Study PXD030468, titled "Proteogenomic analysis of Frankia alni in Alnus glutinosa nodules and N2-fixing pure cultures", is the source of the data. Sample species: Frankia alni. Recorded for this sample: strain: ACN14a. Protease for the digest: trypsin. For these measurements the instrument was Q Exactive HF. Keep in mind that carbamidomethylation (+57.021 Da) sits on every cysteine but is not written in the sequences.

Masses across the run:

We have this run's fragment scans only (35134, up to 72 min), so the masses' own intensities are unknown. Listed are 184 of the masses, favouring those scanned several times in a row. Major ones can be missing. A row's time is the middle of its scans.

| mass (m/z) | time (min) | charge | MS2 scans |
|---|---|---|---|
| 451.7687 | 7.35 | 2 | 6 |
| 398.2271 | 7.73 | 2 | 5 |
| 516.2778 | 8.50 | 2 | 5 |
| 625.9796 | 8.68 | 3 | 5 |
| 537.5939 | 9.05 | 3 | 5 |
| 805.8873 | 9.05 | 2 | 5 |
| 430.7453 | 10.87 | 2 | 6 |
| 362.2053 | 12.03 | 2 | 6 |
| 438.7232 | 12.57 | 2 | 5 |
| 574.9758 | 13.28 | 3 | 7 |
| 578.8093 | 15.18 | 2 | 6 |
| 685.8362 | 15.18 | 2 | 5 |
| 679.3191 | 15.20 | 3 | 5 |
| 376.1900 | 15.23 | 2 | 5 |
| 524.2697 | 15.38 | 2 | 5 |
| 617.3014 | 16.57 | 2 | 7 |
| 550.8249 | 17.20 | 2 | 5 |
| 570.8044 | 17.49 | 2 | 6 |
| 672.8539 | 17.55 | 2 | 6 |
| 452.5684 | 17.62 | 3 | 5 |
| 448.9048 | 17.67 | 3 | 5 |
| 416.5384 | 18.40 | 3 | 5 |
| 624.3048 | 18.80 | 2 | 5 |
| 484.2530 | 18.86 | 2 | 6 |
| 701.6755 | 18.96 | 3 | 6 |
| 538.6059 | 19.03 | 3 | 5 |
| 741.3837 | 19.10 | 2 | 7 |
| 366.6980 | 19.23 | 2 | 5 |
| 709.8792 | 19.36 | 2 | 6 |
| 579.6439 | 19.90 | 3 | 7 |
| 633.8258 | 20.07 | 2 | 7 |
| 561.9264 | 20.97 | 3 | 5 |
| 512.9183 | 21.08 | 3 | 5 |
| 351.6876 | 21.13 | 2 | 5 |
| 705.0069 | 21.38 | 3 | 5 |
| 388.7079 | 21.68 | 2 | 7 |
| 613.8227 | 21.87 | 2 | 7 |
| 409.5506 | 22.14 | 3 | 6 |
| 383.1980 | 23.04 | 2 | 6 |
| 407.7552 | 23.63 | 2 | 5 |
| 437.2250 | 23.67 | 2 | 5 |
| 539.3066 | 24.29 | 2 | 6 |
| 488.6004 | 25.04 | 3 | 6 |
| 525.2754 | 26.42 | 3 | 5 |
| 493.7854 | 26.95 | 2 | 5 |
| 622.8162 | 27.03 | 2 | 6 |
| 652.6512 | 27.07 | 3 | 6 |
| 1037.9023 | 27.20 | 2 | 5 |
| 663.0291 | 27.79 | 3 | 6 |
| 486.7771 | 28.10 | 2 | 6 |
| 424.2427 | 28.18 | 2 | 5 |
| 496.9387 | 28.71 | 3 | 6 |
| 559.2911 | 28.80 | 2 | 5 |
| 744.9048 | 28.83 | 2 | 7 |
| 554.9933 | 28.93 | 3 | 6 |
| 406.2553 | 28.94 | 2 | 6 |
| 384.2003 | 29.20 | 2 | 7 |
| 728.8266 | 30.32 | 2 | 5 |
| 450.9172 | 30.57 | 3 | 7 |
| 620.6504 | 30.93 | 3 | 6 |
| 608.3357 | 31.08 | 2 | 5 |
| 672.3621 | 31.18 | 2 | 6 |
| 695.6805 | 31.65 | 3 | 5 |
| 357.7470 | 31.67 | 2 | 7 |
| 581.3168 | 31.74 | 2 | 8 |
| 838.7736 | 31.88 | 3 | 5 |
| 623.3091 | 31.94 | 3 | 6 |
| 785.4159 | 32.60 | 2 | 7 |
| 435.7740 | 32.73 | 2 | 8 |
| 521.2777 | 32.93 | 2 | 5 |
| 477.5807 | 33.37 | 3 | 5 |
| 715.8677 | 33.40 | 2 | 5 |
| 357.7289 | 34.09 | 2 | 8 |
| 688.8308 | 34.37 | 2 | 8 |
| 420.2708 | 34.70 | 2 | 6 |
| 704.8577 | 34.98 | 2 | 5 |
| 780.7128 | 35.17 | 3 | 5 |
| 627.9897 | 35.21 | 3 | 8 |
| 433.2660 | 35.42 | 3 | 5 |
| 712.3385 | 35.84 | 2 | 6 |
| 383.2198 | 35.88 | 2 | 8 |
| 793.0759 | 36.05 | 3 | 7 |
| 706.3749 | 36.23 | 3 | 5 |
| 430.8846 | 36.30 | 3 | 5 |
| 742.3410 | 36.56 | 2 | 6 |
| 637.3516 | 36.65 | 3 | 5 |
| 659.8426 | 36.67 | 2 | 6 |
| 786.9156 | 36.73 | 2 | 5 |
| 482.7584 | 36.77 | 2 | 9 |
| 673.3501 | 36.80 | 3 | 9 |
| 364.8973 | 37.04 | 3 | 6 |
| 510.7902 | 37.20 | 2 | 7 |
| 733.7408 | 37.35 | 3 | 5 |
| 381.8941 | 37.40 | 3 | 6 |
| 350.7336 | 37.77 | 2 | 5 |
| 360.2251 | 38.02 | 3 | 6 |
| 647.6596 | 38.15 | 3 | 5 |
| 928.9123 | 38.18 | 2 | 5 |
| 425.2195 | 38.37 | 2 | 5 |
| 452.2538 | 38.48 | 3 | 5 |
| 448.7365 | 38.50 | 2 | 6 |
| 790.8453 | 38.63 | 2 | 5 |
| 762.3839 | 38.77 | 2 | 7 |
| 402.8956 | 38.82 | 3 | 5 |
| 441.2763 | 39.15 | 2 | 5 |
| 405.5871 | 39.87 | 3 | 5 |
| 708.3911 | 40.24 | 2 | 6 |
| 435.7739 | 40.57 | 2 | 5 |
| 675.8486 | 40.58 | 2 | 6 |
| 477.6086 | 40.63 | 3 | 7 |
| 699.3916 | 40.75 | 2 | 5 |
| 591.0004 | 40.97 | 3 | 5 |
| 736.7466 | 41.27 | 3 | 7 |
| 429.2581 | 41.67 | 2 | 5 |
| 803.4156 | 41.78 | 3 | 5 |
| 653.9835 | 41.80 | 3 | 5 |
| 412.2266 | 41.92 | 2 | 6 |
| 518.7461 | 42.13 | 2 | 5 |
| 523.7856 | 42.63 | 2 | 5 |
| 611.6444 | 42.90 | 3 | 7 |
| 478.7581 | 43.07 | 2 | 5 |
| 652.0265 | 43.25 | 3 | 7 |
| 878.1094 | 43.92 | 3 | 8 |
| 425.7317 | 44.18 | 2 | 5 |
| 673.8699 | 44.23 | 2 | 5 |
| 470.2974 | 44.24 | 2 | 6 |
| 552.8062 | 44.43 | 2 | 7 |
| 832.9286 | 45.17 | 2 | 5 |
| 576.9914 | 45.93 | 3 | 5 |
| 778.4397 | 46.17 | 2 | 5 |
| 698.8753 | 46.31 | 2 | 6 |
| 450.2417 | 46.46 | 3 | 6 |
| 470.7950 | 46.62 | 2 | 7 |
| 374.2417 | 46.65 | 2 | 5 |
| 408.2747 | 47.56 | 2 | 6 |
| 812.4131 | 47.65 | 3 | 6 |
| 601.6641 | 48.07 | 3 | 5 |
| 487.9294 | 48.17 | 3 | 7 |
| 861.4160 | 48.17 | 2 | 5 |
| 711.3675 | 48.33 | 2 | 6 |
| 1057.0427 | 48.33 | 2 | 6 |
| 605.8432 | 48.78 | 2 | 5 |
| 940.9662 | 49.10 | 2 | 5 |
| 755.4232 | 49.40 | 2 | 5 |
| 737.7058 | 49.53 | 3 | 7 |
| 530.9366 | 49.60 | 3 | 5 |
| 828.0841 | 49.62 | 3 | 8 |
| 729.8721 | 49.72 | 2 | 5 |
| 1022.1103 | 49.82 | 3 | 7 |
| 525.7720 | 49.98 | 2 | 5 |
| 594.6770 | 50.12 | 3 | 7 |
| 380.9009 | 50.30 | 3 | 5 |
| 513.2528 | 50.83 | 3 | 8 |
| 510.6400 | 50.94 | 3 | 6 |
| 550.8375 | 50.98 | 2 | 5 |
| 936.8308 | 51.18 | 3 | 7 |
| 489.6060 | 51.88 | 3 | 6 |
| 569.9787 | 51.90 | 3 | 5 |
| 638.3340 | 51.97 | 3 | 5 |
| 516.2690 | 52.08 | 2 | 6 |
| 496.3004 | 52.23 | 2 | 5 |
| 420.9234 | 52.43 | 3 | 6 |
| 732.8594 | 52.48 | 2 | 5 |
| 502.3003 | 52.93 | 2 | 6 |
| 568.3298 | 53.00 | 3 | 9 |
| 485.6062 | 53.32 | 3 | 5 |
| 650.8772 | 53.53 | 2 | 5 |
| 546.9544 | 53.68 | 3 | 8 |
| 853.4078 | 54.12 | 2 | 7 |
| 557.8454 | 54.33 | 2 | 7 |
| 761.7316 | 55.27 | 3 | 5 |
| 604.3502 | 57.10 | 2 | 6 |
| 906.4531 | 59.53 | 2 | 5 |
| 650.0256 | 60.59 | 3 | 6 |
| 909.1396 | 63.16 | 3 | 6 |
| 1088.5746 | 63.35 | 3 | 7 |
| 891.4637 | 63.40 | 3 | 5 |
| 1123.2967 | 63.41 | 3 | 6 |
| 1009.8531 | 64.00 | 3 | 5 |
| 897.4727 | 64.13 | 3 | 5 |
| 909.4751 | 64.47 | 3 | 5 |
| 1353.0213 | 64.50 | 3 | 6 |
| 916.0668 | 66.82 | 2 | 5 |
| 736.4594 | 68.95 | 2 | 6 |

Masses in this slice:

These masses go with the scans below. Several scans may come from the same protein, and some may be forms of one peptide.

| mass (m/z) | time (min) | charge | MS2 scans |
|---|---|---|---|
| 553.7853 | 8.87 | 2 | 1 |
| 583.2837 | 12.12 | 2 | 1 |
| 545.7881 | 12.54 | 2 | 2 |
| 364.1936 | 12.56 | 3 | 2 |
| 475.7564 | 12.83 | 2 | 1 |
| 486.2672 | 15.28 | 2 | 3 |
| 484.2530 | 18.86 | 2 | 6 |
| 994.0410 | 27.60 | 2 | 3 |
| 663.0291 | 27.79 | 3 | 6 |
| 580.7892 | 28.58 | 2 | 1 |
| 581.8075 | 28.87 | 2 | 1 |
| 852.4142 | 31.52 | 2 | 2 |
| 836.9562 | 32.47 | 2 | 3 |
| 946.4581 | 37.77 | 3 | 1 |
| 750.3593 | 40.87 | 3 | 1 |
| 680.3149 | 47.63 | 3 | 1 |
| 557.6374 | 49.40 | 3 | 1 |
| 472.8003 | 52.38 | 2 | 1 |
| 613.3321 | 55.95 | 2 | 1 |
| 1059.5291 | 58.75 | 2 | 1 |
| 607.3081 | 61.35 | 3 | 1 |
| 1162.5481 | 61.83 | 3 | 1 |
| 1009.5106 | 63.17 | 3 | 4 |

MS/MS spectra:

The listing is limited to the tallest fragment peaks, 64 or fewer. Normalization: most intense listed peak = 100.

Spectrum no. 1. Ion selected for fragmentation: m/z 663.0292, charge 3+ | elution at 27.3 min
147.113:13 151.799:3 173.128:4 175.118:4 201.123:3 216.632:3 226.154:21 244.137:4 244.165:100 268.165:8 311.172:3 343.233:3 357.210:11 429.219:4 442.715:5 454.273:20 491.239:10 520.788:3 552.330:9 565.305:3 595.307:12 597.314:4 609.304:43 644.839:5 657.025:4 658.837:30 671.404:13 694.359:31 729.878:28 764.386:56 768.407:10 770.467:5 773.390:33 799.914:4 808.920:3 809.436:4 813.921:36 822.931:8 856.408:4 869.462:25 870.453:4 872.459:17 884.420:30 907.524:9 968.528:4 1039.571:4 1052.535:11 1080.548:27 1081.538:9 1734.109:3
Assignment: TGRNPATGEPVHVAASVVPK 99%
Protein: DNA-binding protein HU-beta, NS1 (HU-1) (hupB, Q0RDK9)
Assigned peaks: 147.113 is y1, 226.154 is y2-H2O, 244.165 is y2, 343.233 is y3, 357.210 is internal ASVV, 429.219 is b4, 442.715 is b9++, 454.273 is y9++, 491.239 is b10++, 552.330 is y11++, 597.314 is b6, 609.304 is b12++, 657.025 is precursor-H2O+++, 658.837 is b13++, 671.404 is y7, 694.359 is b14++, 729.878 is b15++, 764.386 is b16-H2O++, 770.467 is y8, 773.390 is b16++, 813.921 is b17-H2O++, 822.931 is b17++, 872.459 is b18++, 884.420 is b9, 907.524 is y9, 1080.548 is b11

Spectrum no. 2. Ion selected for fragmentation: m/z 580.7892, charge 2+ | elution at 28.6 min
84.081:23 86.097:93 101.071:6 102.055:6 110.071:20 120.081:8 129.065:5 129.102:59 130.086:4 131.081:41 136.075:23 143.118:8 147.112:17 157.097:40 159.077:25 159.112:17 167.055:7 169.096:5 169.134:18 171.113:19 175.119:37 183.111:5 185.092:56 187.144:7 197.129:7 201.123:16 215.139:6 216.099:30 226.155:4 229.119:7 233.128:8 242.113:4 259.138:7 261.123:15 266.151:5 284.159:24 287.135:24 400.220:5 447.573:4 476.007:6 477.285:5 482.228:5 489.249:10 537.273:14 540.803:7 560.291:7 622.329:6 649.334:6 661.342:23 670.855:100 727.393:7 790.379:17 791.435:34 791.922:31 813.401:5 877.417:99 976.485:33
Assignment: SPVSETAWQR 99%
Protein: dTDP-glucose 4,6-dehydratase (strE, Q0RH42)
Assigned peaks: 101.071 is immonium Q, 102.055 is immonium E, 157.097 is a2, 175.119 is y1, 185.092 is b2, 266.151 is b3-H2O, 284.159 is b3, 482.228 is b5-H2O, 537.273 is y9++, 560.291 is y4, 661.342 is y5, 790.379 is y6, 877.417 is y7, 976.485 is y8

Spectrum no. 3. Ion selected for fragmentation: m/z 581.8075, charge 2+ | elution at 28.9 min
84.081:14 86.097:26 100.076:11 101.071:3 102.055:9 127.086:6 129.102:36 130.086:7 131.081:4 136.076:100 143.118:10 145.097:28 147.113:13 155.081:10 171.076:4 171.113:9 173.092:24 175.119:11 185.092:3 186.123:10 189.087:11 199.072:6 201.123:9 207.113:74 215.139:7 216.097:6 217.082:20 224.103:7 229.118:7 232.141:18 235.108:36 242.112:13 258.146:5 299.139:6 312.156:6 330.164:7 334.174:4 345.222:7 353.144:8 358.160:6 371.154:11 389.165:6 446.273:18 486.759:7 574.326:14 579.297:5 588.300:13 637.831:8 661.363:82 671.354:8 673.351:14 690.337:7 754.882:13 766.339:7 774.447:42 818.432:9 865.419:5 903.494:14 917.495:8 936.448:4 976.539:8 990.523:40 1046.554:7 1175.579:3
Assignment: ATSELSQTLGR 99%
Protein: SigH putative RNA polymerase sigma factor (sigH, Q0RD56)
Assigned peaks: 86.097 is immonium L/I, 101.071 is immonium Q, 102.055 is immonium E, 145.097 is a2, 155.081 is b2-H2O, 173.092 is b2, 175.119 is y1, 232.141 is y2, 242.112 is b3-H2O, 312.156 is internal SEL-H2O, 330.164 is internal SEL, 345.222 is y3, 371.154 is b4-H2O, 389.165 is b4, 446.273 is y4, 486.759 is y9-H2O++, 574.326 is y5, 661.363 is y6, 774.447 is y7, 903.494 is y8, 990.523 is y9

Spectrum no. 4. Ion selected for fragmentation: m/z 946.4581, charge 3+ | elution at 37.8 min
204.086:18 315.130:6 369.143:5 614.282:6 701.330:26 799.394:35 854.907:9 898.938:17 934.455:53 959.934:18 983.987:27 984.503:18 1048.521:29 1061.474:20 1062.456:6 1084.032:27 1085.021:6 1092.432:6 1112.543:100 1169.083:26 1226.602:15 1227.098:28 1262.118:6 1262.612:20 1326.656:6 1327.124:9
Assignment: GQEADLGAEVAAQPVPTAEPERESTER 99%
Protein: SigH putative RNA polymerase sigma factor (sigH, Q0RD56)
Assigned peaks: 315.130 is b3, 369.143 is b4-NH3, 614.282 is b6, 701.330 is y12++, 799.394 is y14++, 854.907 is y15-NH3++, 898.938 is y16++, 934.455 is y17++, 983.987 is y18++, 1048.521 is y19++, 1084.032 is y20++, 1112.543 is b12, 1169.083 is y22++, 1226.602 is y23++, 1227.098 is y23++ isotope, 1262.118 is y24++, 1326.656 is y25++

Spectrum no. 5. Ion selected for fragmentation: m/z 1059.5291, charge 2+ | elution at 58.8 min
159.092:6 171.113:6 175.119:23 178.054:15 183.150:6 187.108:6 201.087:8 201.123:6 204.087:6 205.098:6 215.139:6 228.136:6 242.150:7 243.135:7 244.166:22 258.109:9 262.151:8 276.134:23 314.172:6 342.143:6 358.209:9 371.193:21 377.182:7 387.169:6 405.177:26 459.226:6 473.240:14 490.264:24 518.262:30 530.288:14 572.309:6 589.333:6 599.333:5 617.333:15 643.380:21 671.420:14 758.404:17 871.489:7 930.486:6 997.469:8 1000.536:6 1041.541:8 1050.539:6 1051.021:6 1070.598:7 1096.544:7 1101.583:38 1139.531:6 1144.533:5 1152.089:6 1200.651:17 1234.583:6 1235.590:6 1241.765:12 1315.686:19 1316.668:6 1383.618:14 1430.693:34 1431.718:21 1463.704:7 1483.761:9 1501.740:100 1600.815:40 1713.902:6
Assignment: FGAELVADDVTELDLTANPK 99%
Protein: Thioredoxin reductase (trxB, Q0RAP6)
Assigned peaks: 171.113 is internal VA, 201.087 is internal AE, 201.123 is internal VT, 205.098 is b2, 215.139 is internal LT, 243.135 is internal EL, 244.166 is y2, 258.109 is internal GAE, 276.134 is b3, 314.172 is internal AEL, 358.209 is y3, 371.193 is internal GAEL, 377.182 is a4, 387.169 is b4-H2O, 405.177 is b4, 490.264 is a5, 518.262 is b5, 530.288 is y5, 589.333 is a6, 617.333 is b6, 643.380 is y6, 758.404 is y7, 871.489 is y8, 1000.536 is y9, 1050.539 is precursor-H2O++, 1051.021 is precursor-NH3++, 1101.583 is y10, 1200.651 is y11, 1315.686 is y12, 1430.693 is y13, 1501.740 is y14, 1600.815 is y15, 1713.902 is y16

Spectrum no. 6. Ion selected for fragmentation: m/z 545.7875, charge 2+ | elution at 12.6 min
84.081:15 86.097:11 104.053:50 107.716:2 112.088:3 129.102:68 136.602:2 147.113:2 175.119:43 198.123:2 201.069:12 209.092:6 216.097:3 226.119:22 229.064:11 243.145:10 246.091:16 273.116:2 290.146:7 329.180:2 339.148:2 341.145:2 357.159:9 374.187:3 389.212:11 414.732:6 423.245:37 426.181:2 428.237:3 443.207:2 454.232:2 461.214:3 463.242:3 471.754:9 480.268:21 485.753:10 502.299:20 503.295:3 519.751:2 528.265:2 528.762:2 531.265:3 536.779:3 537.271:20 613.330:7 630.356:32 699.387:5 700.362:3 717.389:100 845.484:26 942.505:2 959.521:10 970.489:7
Assignment: MNKSQLVDR 99%
Protein: DNA-binding protein HU-beta, NS1 (HU-1) (hupB, Q0RDK9)
Assigned peaks: 84.081 is immonium K-NH3, 86.097 is immonium L/I, 104.053 is immonium M, 112.088 is immonium R-NH3, 175.119 is y1, 216.097 is internal SQ, 229.064 is b2-NH3, 243.145 is internal NK, 246.091 is b2, 273.116 is y2-NH3, 290.146 is y2, 329.180 is internal SQL, 357.159 is b3-NH3, 374.187 is b3, 389.212 is y3, 414.732 is y7-NH3++, 423.245 is y7++, 443.207 is b4-H2O, 461.214 is b4, 471.754 is y8-NH3++, 480.268 is y8++, 502.299 is y4, 536.779 is precursor-H2O++, 537.271 is precursor-NH3++, 613.330 is y5-NH3, 630.356 is y5, 700.362 is y6-NH3, 717.389 is y6, 845.484 is y7, 942.505 is y8-NH3, 959.521 is y8

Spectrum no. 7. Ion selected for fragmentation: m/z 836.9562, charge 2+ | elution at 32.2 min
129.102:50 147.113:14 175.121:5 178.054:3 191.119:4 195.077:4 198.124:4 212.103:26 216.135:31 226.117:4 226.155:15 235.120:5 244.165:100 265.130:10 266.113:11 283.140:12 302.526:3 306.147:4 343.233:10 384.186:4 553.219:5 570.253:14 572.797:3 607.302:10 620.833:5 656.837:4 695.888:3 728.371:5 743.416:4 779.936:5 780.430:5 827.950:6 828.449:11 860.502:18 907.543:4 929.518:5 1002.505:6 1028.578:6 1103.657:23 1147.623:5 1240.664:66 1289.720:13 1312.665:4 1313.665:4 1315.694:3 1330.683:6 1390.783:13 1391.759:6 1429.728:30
Compared with scan 1, this peptide measures about 314.17 Da lighter. Shared peaks include that scan's y1, y2, y3 and y9. Moved by the same mass, divided by the ion's charge: scan 1's b6 to 283.140 (b3 here), b9 to 570.253 (b6 here), b15++ to 572.797 (b12++ here).
Assignment: NPATGEPVHVAASVVPK 99%
Protein: DNA-binding protein HU-beta, NS1 (HU-1) (hupB, Q0RDK9)
Assigned peaks: 129.102 is y1-H2O, 147.113 is y1, 195.077 is b2-NH3, 212.103 is b2, 226.155 is y2-H2O, 244.165 is y2, 265.130 is b3-H2O, 266.113 is b3-NH3, 283.140 is b3, 343.233 is y3, 384.186 is b4, 553.219 is b6-NH3, 570.253 is b6, 572.797 is b12++, 607.302 is b13-H2O++, 656.837 is b14-H2O++, 695.888 is y14++, 779.936 is y16++, 827.950 is precursor-H2O++, 828.449 is precursor-NH3++, 907.543 is y9, 1002.505 is b10, 1103.657 is y11, 1289.720 is y13, 1312.665 is b14-H2O, 1313.665 is b14-NH3, 1330.683 is b14, 1390.783 is y14, 1429.728 is b15

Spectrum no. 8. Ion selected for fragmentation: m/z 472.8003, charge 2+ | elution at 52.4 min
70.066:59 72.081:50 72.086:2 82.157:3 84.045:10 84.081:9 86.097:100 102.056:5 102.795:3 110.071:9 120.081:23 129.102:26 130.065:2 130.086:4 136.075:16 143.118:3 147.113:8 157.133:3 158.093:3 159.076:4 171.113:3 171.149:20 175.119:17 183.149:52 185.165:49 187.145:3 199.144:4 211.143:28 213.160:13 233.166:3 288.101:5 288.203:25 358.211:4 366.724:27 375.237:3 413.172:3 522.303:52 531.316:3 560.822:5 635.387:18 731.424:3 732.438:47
Assignment: VIPLFVTR 98%
Protein: dTDP-glucose 4,6-dehydratase (strE, Q0RH42)
Assigned peaks: 70.066 is immonium P, 72.081 is immonium V, 86.097 is immonium L/I, 120.081 is immonium F, 158.093 is y1-NH3, 175.119 is y1, 183.149 is internal IP-CO, 185.165 is a2, 211.143 is internal IP, 213.160 is b2, 358.211 is y3-NH3, 366.724 is y6++, 375.237 is y3, 522.303 is y4, 635.387 is y5, 732.438 is y6

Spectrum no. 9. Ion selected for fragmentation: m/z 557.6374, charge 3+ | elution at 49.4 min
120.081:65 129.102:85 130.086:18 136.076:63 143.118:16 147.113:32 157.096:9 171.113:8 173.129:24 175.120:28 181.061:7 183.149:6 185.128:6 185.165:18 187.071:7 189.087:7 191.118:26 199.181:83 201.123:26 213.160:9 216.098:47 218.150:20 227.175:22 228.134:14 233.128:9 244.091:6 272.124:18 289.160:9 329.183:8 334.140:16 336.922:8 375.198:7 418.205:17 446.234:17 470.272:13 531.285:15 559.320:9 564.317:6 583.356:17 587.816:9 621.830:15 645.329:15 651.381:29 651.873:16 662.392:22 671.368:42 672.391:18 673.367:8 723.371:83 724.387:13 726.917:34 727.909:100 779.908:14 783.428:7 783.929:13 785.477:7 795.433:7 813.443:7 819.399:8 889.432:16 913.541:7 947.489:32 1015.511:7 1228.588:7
Assignment: SQLVDRIAQQIEGGR with an M+1 precursor 99%
Protein: DNA-binding protein HU-beta, NS1 (HU-1) (hupB, Q0RDK9)
Assigned peaks: 175.120 is y1, 216.098 is b2, 244.091 is internal EGG, 289.160 is y3, 329.183 is b3, 418.205 is y4, 531.285 is y5, 564.317 is y10++, 621.830 is y11++, 671.368 is y12++, 727.909 is y13++, 783.428 is y14-NH3++, 783.929 is y14-NH3++ isotope, 795.433 is b7-NH3

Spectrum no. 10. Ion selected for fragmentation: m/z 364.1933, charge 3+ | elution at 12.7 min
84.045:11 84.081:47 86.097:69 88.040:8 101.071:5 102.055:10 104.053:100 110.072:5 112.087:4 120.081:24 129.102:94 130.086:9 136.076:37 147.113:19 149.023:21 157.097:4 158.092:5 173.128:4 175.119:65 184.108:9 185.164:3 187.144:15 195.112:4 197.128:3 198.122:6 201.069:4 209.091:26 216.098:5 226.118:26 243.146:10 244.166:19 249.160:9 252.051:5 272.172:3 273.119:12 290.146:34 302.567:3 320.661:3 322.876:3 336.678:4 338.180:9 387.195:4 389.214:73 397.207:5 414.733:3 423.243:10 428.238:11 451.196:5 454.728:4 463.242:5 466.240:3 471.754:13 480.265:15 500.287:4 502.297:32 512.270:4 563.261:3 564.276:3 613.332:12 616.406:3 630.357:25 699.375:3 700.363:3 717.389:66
The same neutral mass as scan 6, in a different charge state and at about the same time. Recurring here: that scan's y1, y2, y3, y4, y5, y6, y7++ and y8++.
Assignment: MNKSQLVDR 99%
Protein: DNA-binding protein HU-beta, NS1 (HU-1) (hupB, Q0RDK9)
Assigned peaks: 84.045 is immonium Q-NH3, 84.081 is immonium K-NH3, 86.097 is immonium L/I, 88.040 is immonium D, 101.071 is immonium Q, 104.053 is immonium M, 112.087 is immonium R-NH3, 158.092 is y1-NH3, 175.119 is y1, 195.112 is y3++, 216.098 is internal SQ, 243.146 is internal NK, 273.119 is y2-NH3, 290.146 is y2, 389.214 is y3, 414.733 is y7-NH3++, 423.243 is y7++, 471.754 is y8-NH3++, 480.265 is y8++, 502.297 is y4, 613.332 is y5-NH3, 630.357 is y5, 699.375 is y6-H2O, 700.363 is y6-NH3, 717.389 is y6

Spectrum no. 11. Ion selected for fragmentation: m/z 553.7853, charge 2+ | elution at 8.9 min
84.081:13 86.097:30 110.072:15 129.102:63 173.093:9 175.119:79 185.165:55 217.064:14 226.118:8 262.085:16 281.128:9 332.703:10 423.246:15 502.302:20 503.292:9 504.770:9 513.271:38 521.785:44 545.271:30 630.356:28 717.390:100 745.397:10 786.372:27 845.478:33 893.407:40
Compared with scan 6, the neutral mass is about 16.00 Da heavier. Recurring here: that scan's y1, y4, y5, y6, y7 and y7++. Shifted by that mass: scan 6's b2 to 262.085.
Assignment: M(+15.99)NKSQLVDR 99%
Protein: DNA-binding protein HU-beta, NS1 (HU-1) (hupB, Q0RDK9)
Assigned peaks: 84.081 is immonium K-NH3, 86.097 is immonium L/I, 175.119 is y1, 262.085 is b2, 423.246 is y7++, 502.302 is y4, 521.785 is precursor-CH4SO++, 545.271 is precursor-NH3++, 630.356 is y5, 717.390 is y6, 845.478 is y7

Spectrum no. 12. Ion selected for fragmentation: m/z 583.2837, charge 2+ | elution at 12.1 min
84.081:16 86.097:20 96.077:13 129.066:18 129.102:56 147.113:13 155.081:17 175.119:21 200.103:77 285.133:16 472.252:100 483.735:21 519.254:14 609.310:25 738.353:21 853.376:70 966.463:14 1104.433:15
Assignment: GAALDEHPAER 99%
Protein: SigH putative RNA polymerase sigma factor (sigH, Q0RD56)
Assigned peaks: 86.097 is immonium L/I, 129.066 is b2, 175.119 is y1, 200.103 is b3, 472.252 is y4, 483.735 is y8++, 519.254 is y9++, 609.310 is y5, 738.353 is y6, 853.376 is y7, 966.463 is y8

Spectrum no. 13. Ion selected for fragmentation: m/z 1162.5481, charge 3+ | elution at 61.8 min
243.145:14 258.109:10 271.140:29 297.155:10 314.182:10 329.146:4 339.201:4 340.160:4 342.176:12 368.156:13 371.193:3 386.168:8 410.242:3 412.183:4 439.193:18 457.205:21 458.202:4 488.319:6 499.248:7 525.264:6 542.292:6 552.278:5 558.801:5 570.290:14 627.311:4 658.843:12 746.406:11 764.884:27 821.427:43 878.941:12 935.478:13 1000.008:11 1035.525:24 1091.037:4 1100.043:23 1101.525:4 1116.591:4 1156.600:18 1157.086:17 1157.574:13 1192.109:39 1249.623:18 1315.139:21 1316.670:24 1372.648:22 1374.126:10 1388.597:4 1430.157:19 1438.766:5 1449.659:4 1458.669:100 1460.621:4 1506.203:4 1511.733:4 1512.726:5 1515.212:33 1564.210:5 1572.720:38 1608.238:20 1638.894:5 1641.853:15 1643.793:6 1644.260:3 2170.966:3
Assignment: AGAAADLGDDMDALEAELDLPDAEVRDEELSLR 99%
Protein: dUTPase (FRAAL1540, Q0RQH8)
Assigned peaks: 243.145 is a4, 258.109 is internal AAD, 271.140 is b4, 314.182 is a5, 329.146 is internal AAAD, 342.176 is b5, 371.193 is internal AADL, 439.193 is b6-H2O, 457.205 is b6, 488.319 is y4, 542.292 is a7, 552.278 is b7-H2O, 558.801 is y9++, 570.290 is b7, 627.311 is b8, 658.843 is y11++, 746.406 is y6, 764.884 is y13++, 821.427 is y14++, 878.941 is y15++, 935.478 is y16++, 1000.008 is y17++, 1035.525 is y18++, 1091.037 is y19-H2O++, 1100.043 is y19++, 1116.591 is y9, 1156.600 is y20++, 1192.109 is y21++, 1249.623 is y22++, 1315.139 is y23++, 1316.670 is y11, 1372.648 is y24++, 1430.157 is y25++, 1449.659 is y26-H2O++, 1458.669 is y26++, 1506.203 is y27-H2O++, 1511.733 is y13-NH3, 1512.726 is y13-NH3 isotope, 1515.212 is y27++, 1564.210 is y28-NH3++, 1572.720 is y28++, 1608.238 is y29++, 1641.853 is y14, 1643.793 is y30++

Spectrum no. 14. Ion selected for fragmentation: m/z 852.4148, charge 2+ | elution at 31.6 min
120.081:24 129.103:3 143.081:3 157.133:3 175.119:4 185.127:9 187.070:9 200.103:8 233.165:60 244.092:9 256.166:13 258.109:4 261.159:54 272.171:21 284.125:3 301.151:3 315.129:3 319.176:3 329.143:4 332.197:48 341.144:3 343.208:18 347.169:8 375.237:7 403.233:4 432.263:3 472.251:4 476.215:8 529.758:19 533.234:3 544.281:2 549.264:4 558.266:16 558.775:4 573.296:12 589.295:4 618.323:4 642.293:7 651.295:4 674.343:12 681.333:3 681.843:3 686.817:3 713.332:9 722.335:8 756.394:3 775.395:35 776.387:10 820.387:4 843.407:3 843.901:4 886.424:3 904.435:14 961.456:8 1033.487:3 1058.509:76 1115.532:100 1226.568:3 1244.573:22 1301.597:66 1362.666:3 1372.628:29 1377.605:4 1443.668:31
Assignment: FIAAGEGPGETTTEAPR 99%
Protein: Thioredoxin reductase (trxB, Q0RAP6)
Assigned peaks: 120.081 is immonium F, 143.081 is internal AA, 157.133 is internal IA-CO, 175.119 is y1, 185.127 is internal IA, 187.070 is internal GE, 200.103 is internal AAG, 233.165 is a2, 244.092 is internal GEG, 256.166 is internal IAA, 258.109 is internal AGE, 261.159 is b2, 272.171 is y2, 284.125 is internal EGP, 315.129 is internal AGEG, 329.143 is internal AAGE, 332.197 is b3, 341.144 is internal GEGP, 343.208 is y3, 375.237 is a4, 403.233 is b4, 472.251 is y4, 529.758 is y10++, 549.264 is y11-H2O++, 558.266 is y11++, 573.296 is y5, 589.295 is b6, 642.293 is y13-H2O++, 651.295 is y13++, 674.343 is y6, 686.817 is y14++, 713.332 is y15-H2O++, 722.335 is y15++, 775.395 is y7, 843.407 is precursor-H2O++, 843.901 is precursor-NH3++, 886.424 is y8-H2O, 904.435 is y8, 961.456 is y9, 1058.509 is y10, 1115.532 is y11, 1226.568 is y12-H2O, 1244.573 is y12, 1301.597 is y13, 1372.628 is y14, 1443.668 is y15

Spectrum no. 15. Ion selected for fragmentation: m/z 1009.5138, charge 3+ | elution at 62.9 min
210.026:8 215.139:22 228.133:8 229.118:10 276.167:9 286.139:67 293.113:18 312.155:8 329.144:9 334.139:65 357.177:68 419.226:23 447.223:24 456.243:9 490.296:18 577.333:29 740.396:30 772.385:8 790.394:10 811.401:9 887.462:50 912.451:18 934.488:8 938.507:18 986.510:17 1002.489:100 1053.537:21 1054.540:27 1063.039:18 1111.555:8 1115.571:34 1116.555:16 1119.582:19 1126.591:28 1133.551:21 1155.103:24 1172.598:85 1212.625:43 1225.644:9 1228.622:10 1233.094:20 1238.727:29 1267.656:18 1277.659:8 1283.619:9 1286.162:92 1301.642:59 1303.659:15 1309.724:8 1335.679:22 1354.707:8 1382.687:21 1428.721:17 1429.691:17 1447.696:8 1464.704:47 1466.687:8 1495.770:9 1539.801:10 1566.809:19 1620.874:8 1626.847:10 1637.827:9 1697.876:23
Assignment: AVDAVFDAIQEAVASGEKVTITGFGVFER 90%
Protein: DNA-binding protein HU-beta, NS1 (HU-1) (hupB, Q0RDK9)
Assigned peaks: 286.139 is b3, 329.144 is internal QEA, 334.139 is internal FDA, 357.177 is b4, 419.226 is internal ITGF, 447.223 is internal FDAI, 456.243 is b5, 811.401 is y7, 912.451 is y8, 934.488 is y18++, 1054.540 is y20-NH3++, 1063.039 is y20++, 1119.582 is y21++, 1126.591 is y10, 1155.103 is y22++, 1212.625 is y23++, 1225.644 is y11, 1277.659 is y24-NH3++, 1286.162 is y24++, 1335.679 is y25++, 1382.687 is b14-H2O, 1428.721 is y27++, 1539.801 is y14, 1626.847 is y15, 1697.876 is y16

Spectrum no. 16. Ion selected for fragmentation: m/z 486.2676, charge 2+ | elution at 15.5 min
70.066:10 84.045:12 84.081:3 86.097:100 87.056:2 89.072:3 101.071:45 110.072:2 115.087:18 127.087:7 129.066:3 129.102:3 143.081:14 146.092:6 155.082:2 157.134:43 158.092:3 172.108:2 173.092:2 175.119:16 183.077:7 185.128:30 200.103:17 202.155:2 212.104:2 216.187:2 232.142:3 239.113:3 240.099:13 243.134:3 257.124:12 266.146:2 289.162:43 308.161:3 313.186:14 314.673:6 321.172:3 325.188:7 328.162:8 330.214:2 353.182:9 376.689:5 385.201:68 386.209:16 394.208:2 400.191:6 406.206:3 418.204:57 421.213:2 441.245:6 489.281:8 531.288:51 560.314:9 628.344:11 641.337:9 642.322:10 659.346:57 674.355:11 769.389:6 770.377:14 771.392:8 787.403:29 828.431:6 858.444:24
Assignment: IAQQIEGGR 99%
Protein: DNA-binding protein HU-beta, NS1 (HU-1) (hupB, Q0RDK9)
Assigned peaks: 84.045 is immonium E-H2O, 86.097 is immonium L/I, 101.071 is immonium Q, 157.134 is a2, 158.092 is y1-NH3, 172.108 is internal AQ-CO, 175.119 is y1, 185.128 is b2, 200.103 is internal AQ, 232.142 is y2, 243.134 is internal IE, 257.124 is internal QQ, 266.146 is y5++, 289.162 is y3, 313.186 is b3, 321.172 is y6-H2O++, 328.162 is internal AQQ, 385.201 is y7-H2O++, 394.208 is y7++, 400.191 is y4-H2O, 418.204 is y4, 421.213 is y8-NH3++, 441.245 is b4, 531.288 is y5, 641.337 is y6-H2O, 642.322 is y6-NH3, 659.346 is y6, 769.389 is y7-H2O, 770.377 is y7-NH3, 787.403 is y7, 858.444 is y8

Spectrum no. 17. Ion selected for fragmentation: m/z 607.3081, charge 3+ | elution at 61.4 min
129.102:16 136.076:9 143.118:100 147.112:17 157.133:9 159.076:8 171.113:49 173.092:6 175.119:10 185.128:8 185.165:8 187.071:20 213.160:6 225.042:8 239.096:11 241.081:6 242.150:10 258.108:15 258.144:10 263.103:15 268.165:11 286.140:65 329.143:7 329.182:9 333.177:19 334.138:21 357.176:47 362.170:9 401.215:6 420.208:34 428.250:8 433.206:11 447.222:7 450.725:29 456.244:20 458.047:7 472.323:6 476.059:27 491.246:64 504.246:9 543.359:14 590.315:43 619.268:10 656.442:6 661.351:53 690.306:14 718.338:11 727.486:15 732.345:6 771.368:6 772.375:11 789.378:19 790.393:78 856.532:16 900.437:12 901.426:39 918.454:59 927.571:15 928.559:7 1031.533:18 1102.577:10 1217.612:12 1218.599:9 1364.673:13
Against scan 15, this peptide measures about 1206.62 Da lighter. Recurring here: that scan's b3, b4 and b5. Shifted by that mass: scan 15's y14 to 333.177 (y3 here).
Assignment: AVDAVFDAIQEAVASGEK 99%
Protein: DNA-binding protein HU-beta, NS1 (HU-1) (hupB, Q0RDK9)
Assigned peaks: 129.102 is y1-H2O, 143.118 is a2, 147.112 is y1, 157.133 is internal AI-CO, 159.076 is internal AS, 171.113 is b2, 185.128 is internal AI, 187.071 is internal DA, 242.150 is internal IQ, 258.108 is internal QE, 258.144 is a3, 263.103 is internal FD, 286.140 is b3, 329.143 is internal QEA, 329.182 is a4, 333.177 is y3, 334.138 is internal FDA, 357.176 is b4, 362.170 is internal VFD, 420.208 is y4, 428.250 is a5, 433.206 is internal DAVF, 447.222 is internal FDAI, 450.725 is y9-H2O++, 456.244 is b5, 491.246 is y5, 590.315 is y6, 661.351 is y7, 718.338 is b7, 771.368 is b8-H2O, 772.375 is y8-H2O, 789.378 is b8, 790.393 is y8, 900.437 is y9-H2O, 901.426 is y9-NH3, 918.454 is y9, 1031.533 is y10, 1102.577 is y11, 1217.612 is y12, 1364.673 is y13

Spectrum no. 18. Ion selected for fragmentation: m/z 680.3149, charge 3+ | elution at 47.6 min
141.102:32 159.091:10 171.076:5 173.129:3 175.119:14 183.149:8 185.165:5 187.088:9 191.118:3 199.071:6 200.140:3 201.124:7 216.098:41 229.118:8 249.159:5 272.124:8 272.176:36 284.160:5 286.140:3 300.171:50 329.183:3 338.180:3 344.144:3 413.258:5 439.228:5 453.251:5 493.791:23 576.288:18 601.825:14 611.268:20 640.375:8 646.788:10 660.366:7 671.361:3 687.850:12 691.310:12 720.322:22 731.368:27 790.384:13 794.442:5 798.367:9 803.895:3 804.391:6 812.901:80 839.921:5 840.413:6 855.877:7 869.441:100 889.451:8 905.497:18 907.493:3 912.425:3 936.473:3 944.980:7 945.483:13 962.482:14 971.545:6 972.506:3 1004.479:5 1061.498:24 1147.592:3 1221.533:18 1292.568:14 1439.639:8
Assignment: TNLDGVFACGDVVDHTYR 99%
Protein: Thioredoxin reductase (trxB, Q0RAP6)
Assigned peaks: 175.119 is y1, 199.071 is b2-NH3, 216.098 is b2, 272.124 is internal DGV, 286.140 is internal LDG, 329.183 is b3, 338.180 is y2, 439.228 is y3, 576.288 is y4, 611.268 is y10++, 646.788 is y11++, 691.310 is y5, 720.322 is y12++, 790.384 is y6, 798.367 is y14++, 855.877 is y15++, 889.451 is y7, 912.425 is y16++, 1004.479 is y8, 1061.498 is y9, 1221.533 is y10, 1292.568 is y11, 1439.639 is y12

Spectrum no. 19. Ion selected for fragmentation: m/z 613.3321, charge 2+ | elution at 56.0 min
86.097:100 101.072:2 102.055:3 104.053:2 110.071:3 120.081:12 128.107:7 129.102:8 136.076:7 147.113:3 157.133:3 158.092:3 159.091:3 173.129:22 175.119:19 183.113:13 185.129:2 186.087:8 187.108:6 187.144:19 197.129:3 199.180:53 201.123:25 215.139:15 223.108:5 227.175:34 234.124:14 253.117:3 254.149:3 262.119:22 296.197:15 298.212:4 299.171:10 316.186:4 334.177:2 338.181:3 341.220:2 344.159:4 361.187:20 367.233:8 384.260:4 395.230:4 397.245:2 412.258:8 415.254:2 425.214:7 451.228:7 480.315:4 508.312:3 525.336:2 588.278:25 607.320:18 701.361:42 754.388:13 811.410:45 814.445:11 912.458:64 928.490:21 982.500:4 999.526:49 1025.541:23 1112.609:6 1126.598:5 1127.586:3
Relative to scan 15, this peptide measures about 1800.87 Da lighter. Shared peaks include scan 15's y7, y8 and y10.
Assignment: VTITGFGVFER 99%
Protein: DNA-binding protein HU-beta, NS1 (HU-1) (hupB, Q0RDK9)
Assigned peaks: 86.097 is immonium L/I, 102.055 is immonium E, 120.081 is immonium F, 158.092 is y1-NH3, 173.129 is a2, 175.119 is y1, 183.113 is b2-H2O, 187.144 is internal TI-CO, 197.129 is internal TI-H2O, 201.123 is b2, 215.139 is internal TI, 262.119 is internal GFG, 296.197 is b3-H2O, 316.186 is internal TIT, 361.187 is internal GFGV, 397.245 is b4-H2O, 415.254 is b4, 451.228 is y3, 607.320 is y5, 754.388 is y6, 811.410 is y7, 912.458 is y8, 1025.541 is y9, 1126.598 is y10

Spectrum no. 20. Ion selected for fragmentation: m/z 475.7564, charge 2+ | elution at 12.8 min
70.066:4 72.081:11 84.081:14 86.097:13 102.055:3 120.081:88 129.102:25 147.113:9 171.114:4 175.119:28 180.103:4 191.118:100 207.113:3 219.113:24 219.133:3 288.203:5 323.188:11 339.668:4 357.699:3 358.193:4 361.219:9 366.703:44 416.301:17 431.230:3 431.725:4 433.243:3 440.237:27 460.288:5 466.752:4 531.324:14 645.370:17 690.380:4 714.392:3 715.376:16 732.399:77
Assignment: AFSNDKIR 99%
Protein: Thioredoxin reductase (trxB, Q0RAP6)
Assigned peaks: 84.081 is immonium K-NH3, 86.097 is immonium L/I, 120.081 is immonium F, 175.119 is y1, 191.118 is a2, 219.113 is b2, 288.203 is y2, 323.188 is y5++, 357.699 is y6-H2O++, 358.193 is y6-NH3++, 366.703 is y6++, 416.301 is y3, 431.230 is y7-H2O++, 431.725 is y7-NH3++, 440.237 is y7++, 466.752 is precursor-H2O++, 531.324 is y4, 645.370 is y5, 714.392 is y6-H2O, 715.376 is y6-NH3, 732.399 is y6

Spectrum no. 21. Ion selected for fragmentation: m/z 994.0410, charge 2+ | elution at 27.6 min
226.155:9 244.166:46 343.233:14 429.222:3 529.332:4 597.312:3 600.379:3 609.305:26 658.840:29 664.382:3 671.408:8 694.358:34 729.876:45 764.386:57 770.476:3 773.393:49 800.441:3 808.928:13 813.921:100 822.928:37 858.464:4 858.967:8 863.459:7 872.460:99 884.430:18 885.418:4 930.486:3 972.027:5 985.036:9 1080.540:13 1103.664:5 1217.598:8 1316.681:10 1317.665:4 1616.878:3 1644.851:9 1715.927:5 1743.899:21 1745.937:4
The same neutral mass as scan 1, at another charge and at about the same time. The peaks in common include scan 1's b15++, b16++, b17++, b18++, y2, y3, y7 and y8.
Assignment: TGRNPATGEPVHVAASVVPK 99%
Protein: DNA-binding protein HU-beta, NS1 (HU-1) (hupB, Q0RDK9)
Assigned peaks: 226.155 is y2-H2O, 244.166 is y2, 343.233 is y3, 429.222 is b4, 529.332 is y5, 597.312 is b6, 600.379 is y6, 609.305 is b12++, 658.840 is b13++, 671.408 is y7, 694.358 is b14++, 729.876 is b15++, 764.386 is b16-H2O++, 770.476 is y8, 773.393 is b16++, 813.921 is b17-H2O++, 822.928 is b17++, 863.459 is b18-H2O++, 872.460 is b18++, 884.430 is b9, 985.036 is precursor-H2O++, 1080.540 is b11, 1103.664 is y11, 1217.598 is b12, 1316.681 is b13, 1644.851 is b17, 1715.927 is a18, 1743.899 is b18

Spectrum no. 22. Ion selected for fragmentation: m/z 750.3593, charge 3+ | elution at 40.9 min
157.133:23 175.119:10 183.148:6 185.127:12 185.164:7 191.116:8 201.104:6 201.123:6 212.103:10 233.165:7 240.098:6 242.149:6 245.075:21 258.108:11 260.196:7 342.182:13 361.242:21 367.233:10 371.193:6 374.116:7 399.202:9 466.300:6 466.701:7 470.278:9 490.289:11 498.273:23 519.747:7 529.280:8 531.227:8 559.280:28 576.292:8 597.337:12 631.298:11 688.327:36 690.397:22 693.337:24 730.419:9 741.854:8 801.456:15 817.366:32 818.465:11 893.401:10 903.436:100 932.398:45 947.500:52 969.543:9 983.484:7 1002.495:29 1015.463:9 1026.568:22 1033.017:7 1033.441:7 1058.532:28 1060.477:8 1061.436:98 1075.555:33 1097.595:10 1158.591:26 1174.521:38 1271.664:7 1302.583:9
Assignment: RSTDVEEDELQEQSLETLK 90%
Protein: dUTPase (FRAAL1540, Q0RQH8)
Assigned peaks: 201.123 is internal SL, 240.098 is internal QE-H2O, 242.149 is internal LQ, 245.075 is internal ED, 258.108 is internal QE, 260.196 is y2, 361.242 is y3, 371.193 is internal ELQ, 374.116 is internal EED, 466.701 is b8++, 490.289 is y4, 529.280 is y9-H2O++, 531.227 is b9++, 559.280 is b5, 688.327 is b6, 690.397 is y6, 817.366 is b7, 818.465 is y7, 932.398 is b8, 947.500 is y8, 1033.441 is a9, 1058.532 is y9-NH3, 1061.436 is b9, 1075.555 is y9, 1174.521 is b10, 1302.583 is b11

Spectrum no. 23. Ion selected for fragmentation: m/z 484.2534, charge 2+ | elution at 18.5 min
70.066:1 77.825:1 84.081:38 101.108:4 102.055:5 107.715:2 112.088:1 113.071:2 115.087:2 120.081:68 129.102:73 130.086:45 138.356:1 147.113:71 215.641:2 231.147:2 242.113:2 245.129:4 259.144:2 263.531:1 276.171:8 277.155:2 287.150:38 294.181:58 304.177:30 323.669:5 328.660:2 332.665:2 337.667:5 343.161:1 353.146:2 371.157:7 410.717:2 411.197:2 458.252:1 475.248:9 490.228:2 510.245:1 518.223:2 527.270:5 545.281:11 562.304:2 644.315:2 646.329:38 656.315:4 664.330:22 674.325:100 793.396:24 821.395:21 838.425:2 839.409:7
Assignment: FRPGSEFK 95%
Protein: DNA-binding protein HU-beta, NS1 (HU-1) (hupB, Q0RDK9)
Assigned peaks: 70.066 is immonium P, 84.081 is immonium K-NH3, 101.108 is immonium K, 102.055 is immonium E, 112.088 is immonium R-NH3, 120.081 is immonium F, 129.102 is y1-H2O, 130.086 is y1-NH3, 147.113 is y1, 242.113 is internal PGS, 276.171 is y2-H2O, 277.155 is y2-NH3, 287.150 is b2-NH3, 294.181 is y2, 304.177 is b2, 328.660 is b6-H2O++, 332.665 is y6++, 337.667 is b6++, 371.157 is internal PGSE, 410.717 is y7++, 411.197 is b7++, 458.252 is b4, 475.248 is precursor-H2O++, 518.223 is internal PGSEF, 527.270 is b5-H2O, 545.281 is b5, 646.329 is a6, 656.315 is b6-H2O, 664.330 is y6, 674.325 is b6, 793.396 is a7, 821.395 is b7

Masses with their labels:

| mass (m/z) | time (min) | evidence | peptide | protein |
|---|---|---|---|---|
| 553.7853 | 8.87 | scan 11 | M(+15.99)NKSQLVDR | hupB |
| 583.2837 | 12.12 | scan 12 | GAALDEHPAER | sigH |
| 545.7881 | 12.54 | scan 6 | MNKSQLVDR | hupB |
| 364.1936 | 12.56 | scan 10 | MNKSQLVDR | hupB |
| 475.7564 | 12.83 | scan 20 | AFSNDKIR | trxB |
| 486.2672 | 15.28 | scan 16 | IAQQIEGGR | hupB |
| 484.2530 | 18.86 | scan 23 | FRPGSEFK | hupB |
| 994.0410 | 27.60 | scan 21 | TGRNPATGEPVHVAASVVPK | hupB |
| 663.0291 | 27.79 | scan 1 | TGRNPATGEPVHVAASVVPK | hupB |
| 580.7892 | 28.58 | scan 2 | SPVSETAWQR | strE |
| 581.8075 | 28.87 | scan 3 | ATSELSQTLGR | sigH |
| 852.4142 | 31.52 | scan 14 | FIAAGEGPGETTTEAPR | trxB |
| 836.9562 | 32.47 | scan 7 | NPATGEPVHVAASVVPK | hupB |
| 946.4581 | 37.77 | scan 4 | GQEADLGAEVAAQPVPTAEPERESTER | sigH |
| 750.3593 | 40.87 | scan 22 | RSTDVEEDELQEQSLETLK | dUTPase (Q0RQH8) |
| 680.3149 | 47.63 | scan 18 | TNLDGVFACGDVVDHTYR | trxB |
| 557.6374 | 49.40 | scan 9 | SQLVDRIAQQIEGGR with an M+1 precursor | hupB |
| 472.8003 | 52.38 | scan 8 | VIPLFVTR | strE |
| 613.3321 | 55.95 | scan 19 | VTITGFGVFER | hupB |
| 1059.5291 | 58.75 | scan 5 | FGAELVADDVTELDLTANPK | trxB |
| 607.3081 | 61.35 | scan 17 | AVDAVFDAIQEAVASGEK | hupB |
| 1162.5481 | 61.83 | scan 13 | AGAAADLGDDMDALEAELDLPDAEVRDEELSLR | dUTPase (Q0RQH8) |
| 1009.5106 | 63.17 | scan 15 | AVDAVFDAIQEAVASGEKVTITGFGVFER | hupB |

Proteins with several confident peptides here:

- Scans 1, 6, 7, 9, 10, 11, 15, 16, 17, 19, 21 and 23: 9 peptides of DNA-binding protein HU-beta, NS1 (HU-1) (hupB, Q0RDK9). These scans cover residues 1-18, 24-52 and 59-86 of its 94 residues.
- Scans 2 and 8: 2 peptides of dTDP-glucose 4,6-dehydratase (strE, Q0RH42). These scans cover residues 191-198 and 325-334 of its 334 residues.
- Scans 3, 4 and 12: 3 peptides of SigH putative RNA polymerase sigma factor (sigH, Q0RD56). These scans cover residues 8-45 and 165-175 of its 299 residues.
- Scans 5, 14, 18 and 20: 4 peptides of Thioredoxin reductase (trxB, Q0RAP6). These scans cover residues 72-91, 187-194, 265-282 and 301-317 of its 326 residues.
- Scans 13 and 22: 2 peptides of dUTPase (FRAAL1540, Q0RQH8). These scans cover residues 9-27 and 31-63 of its 99 residues.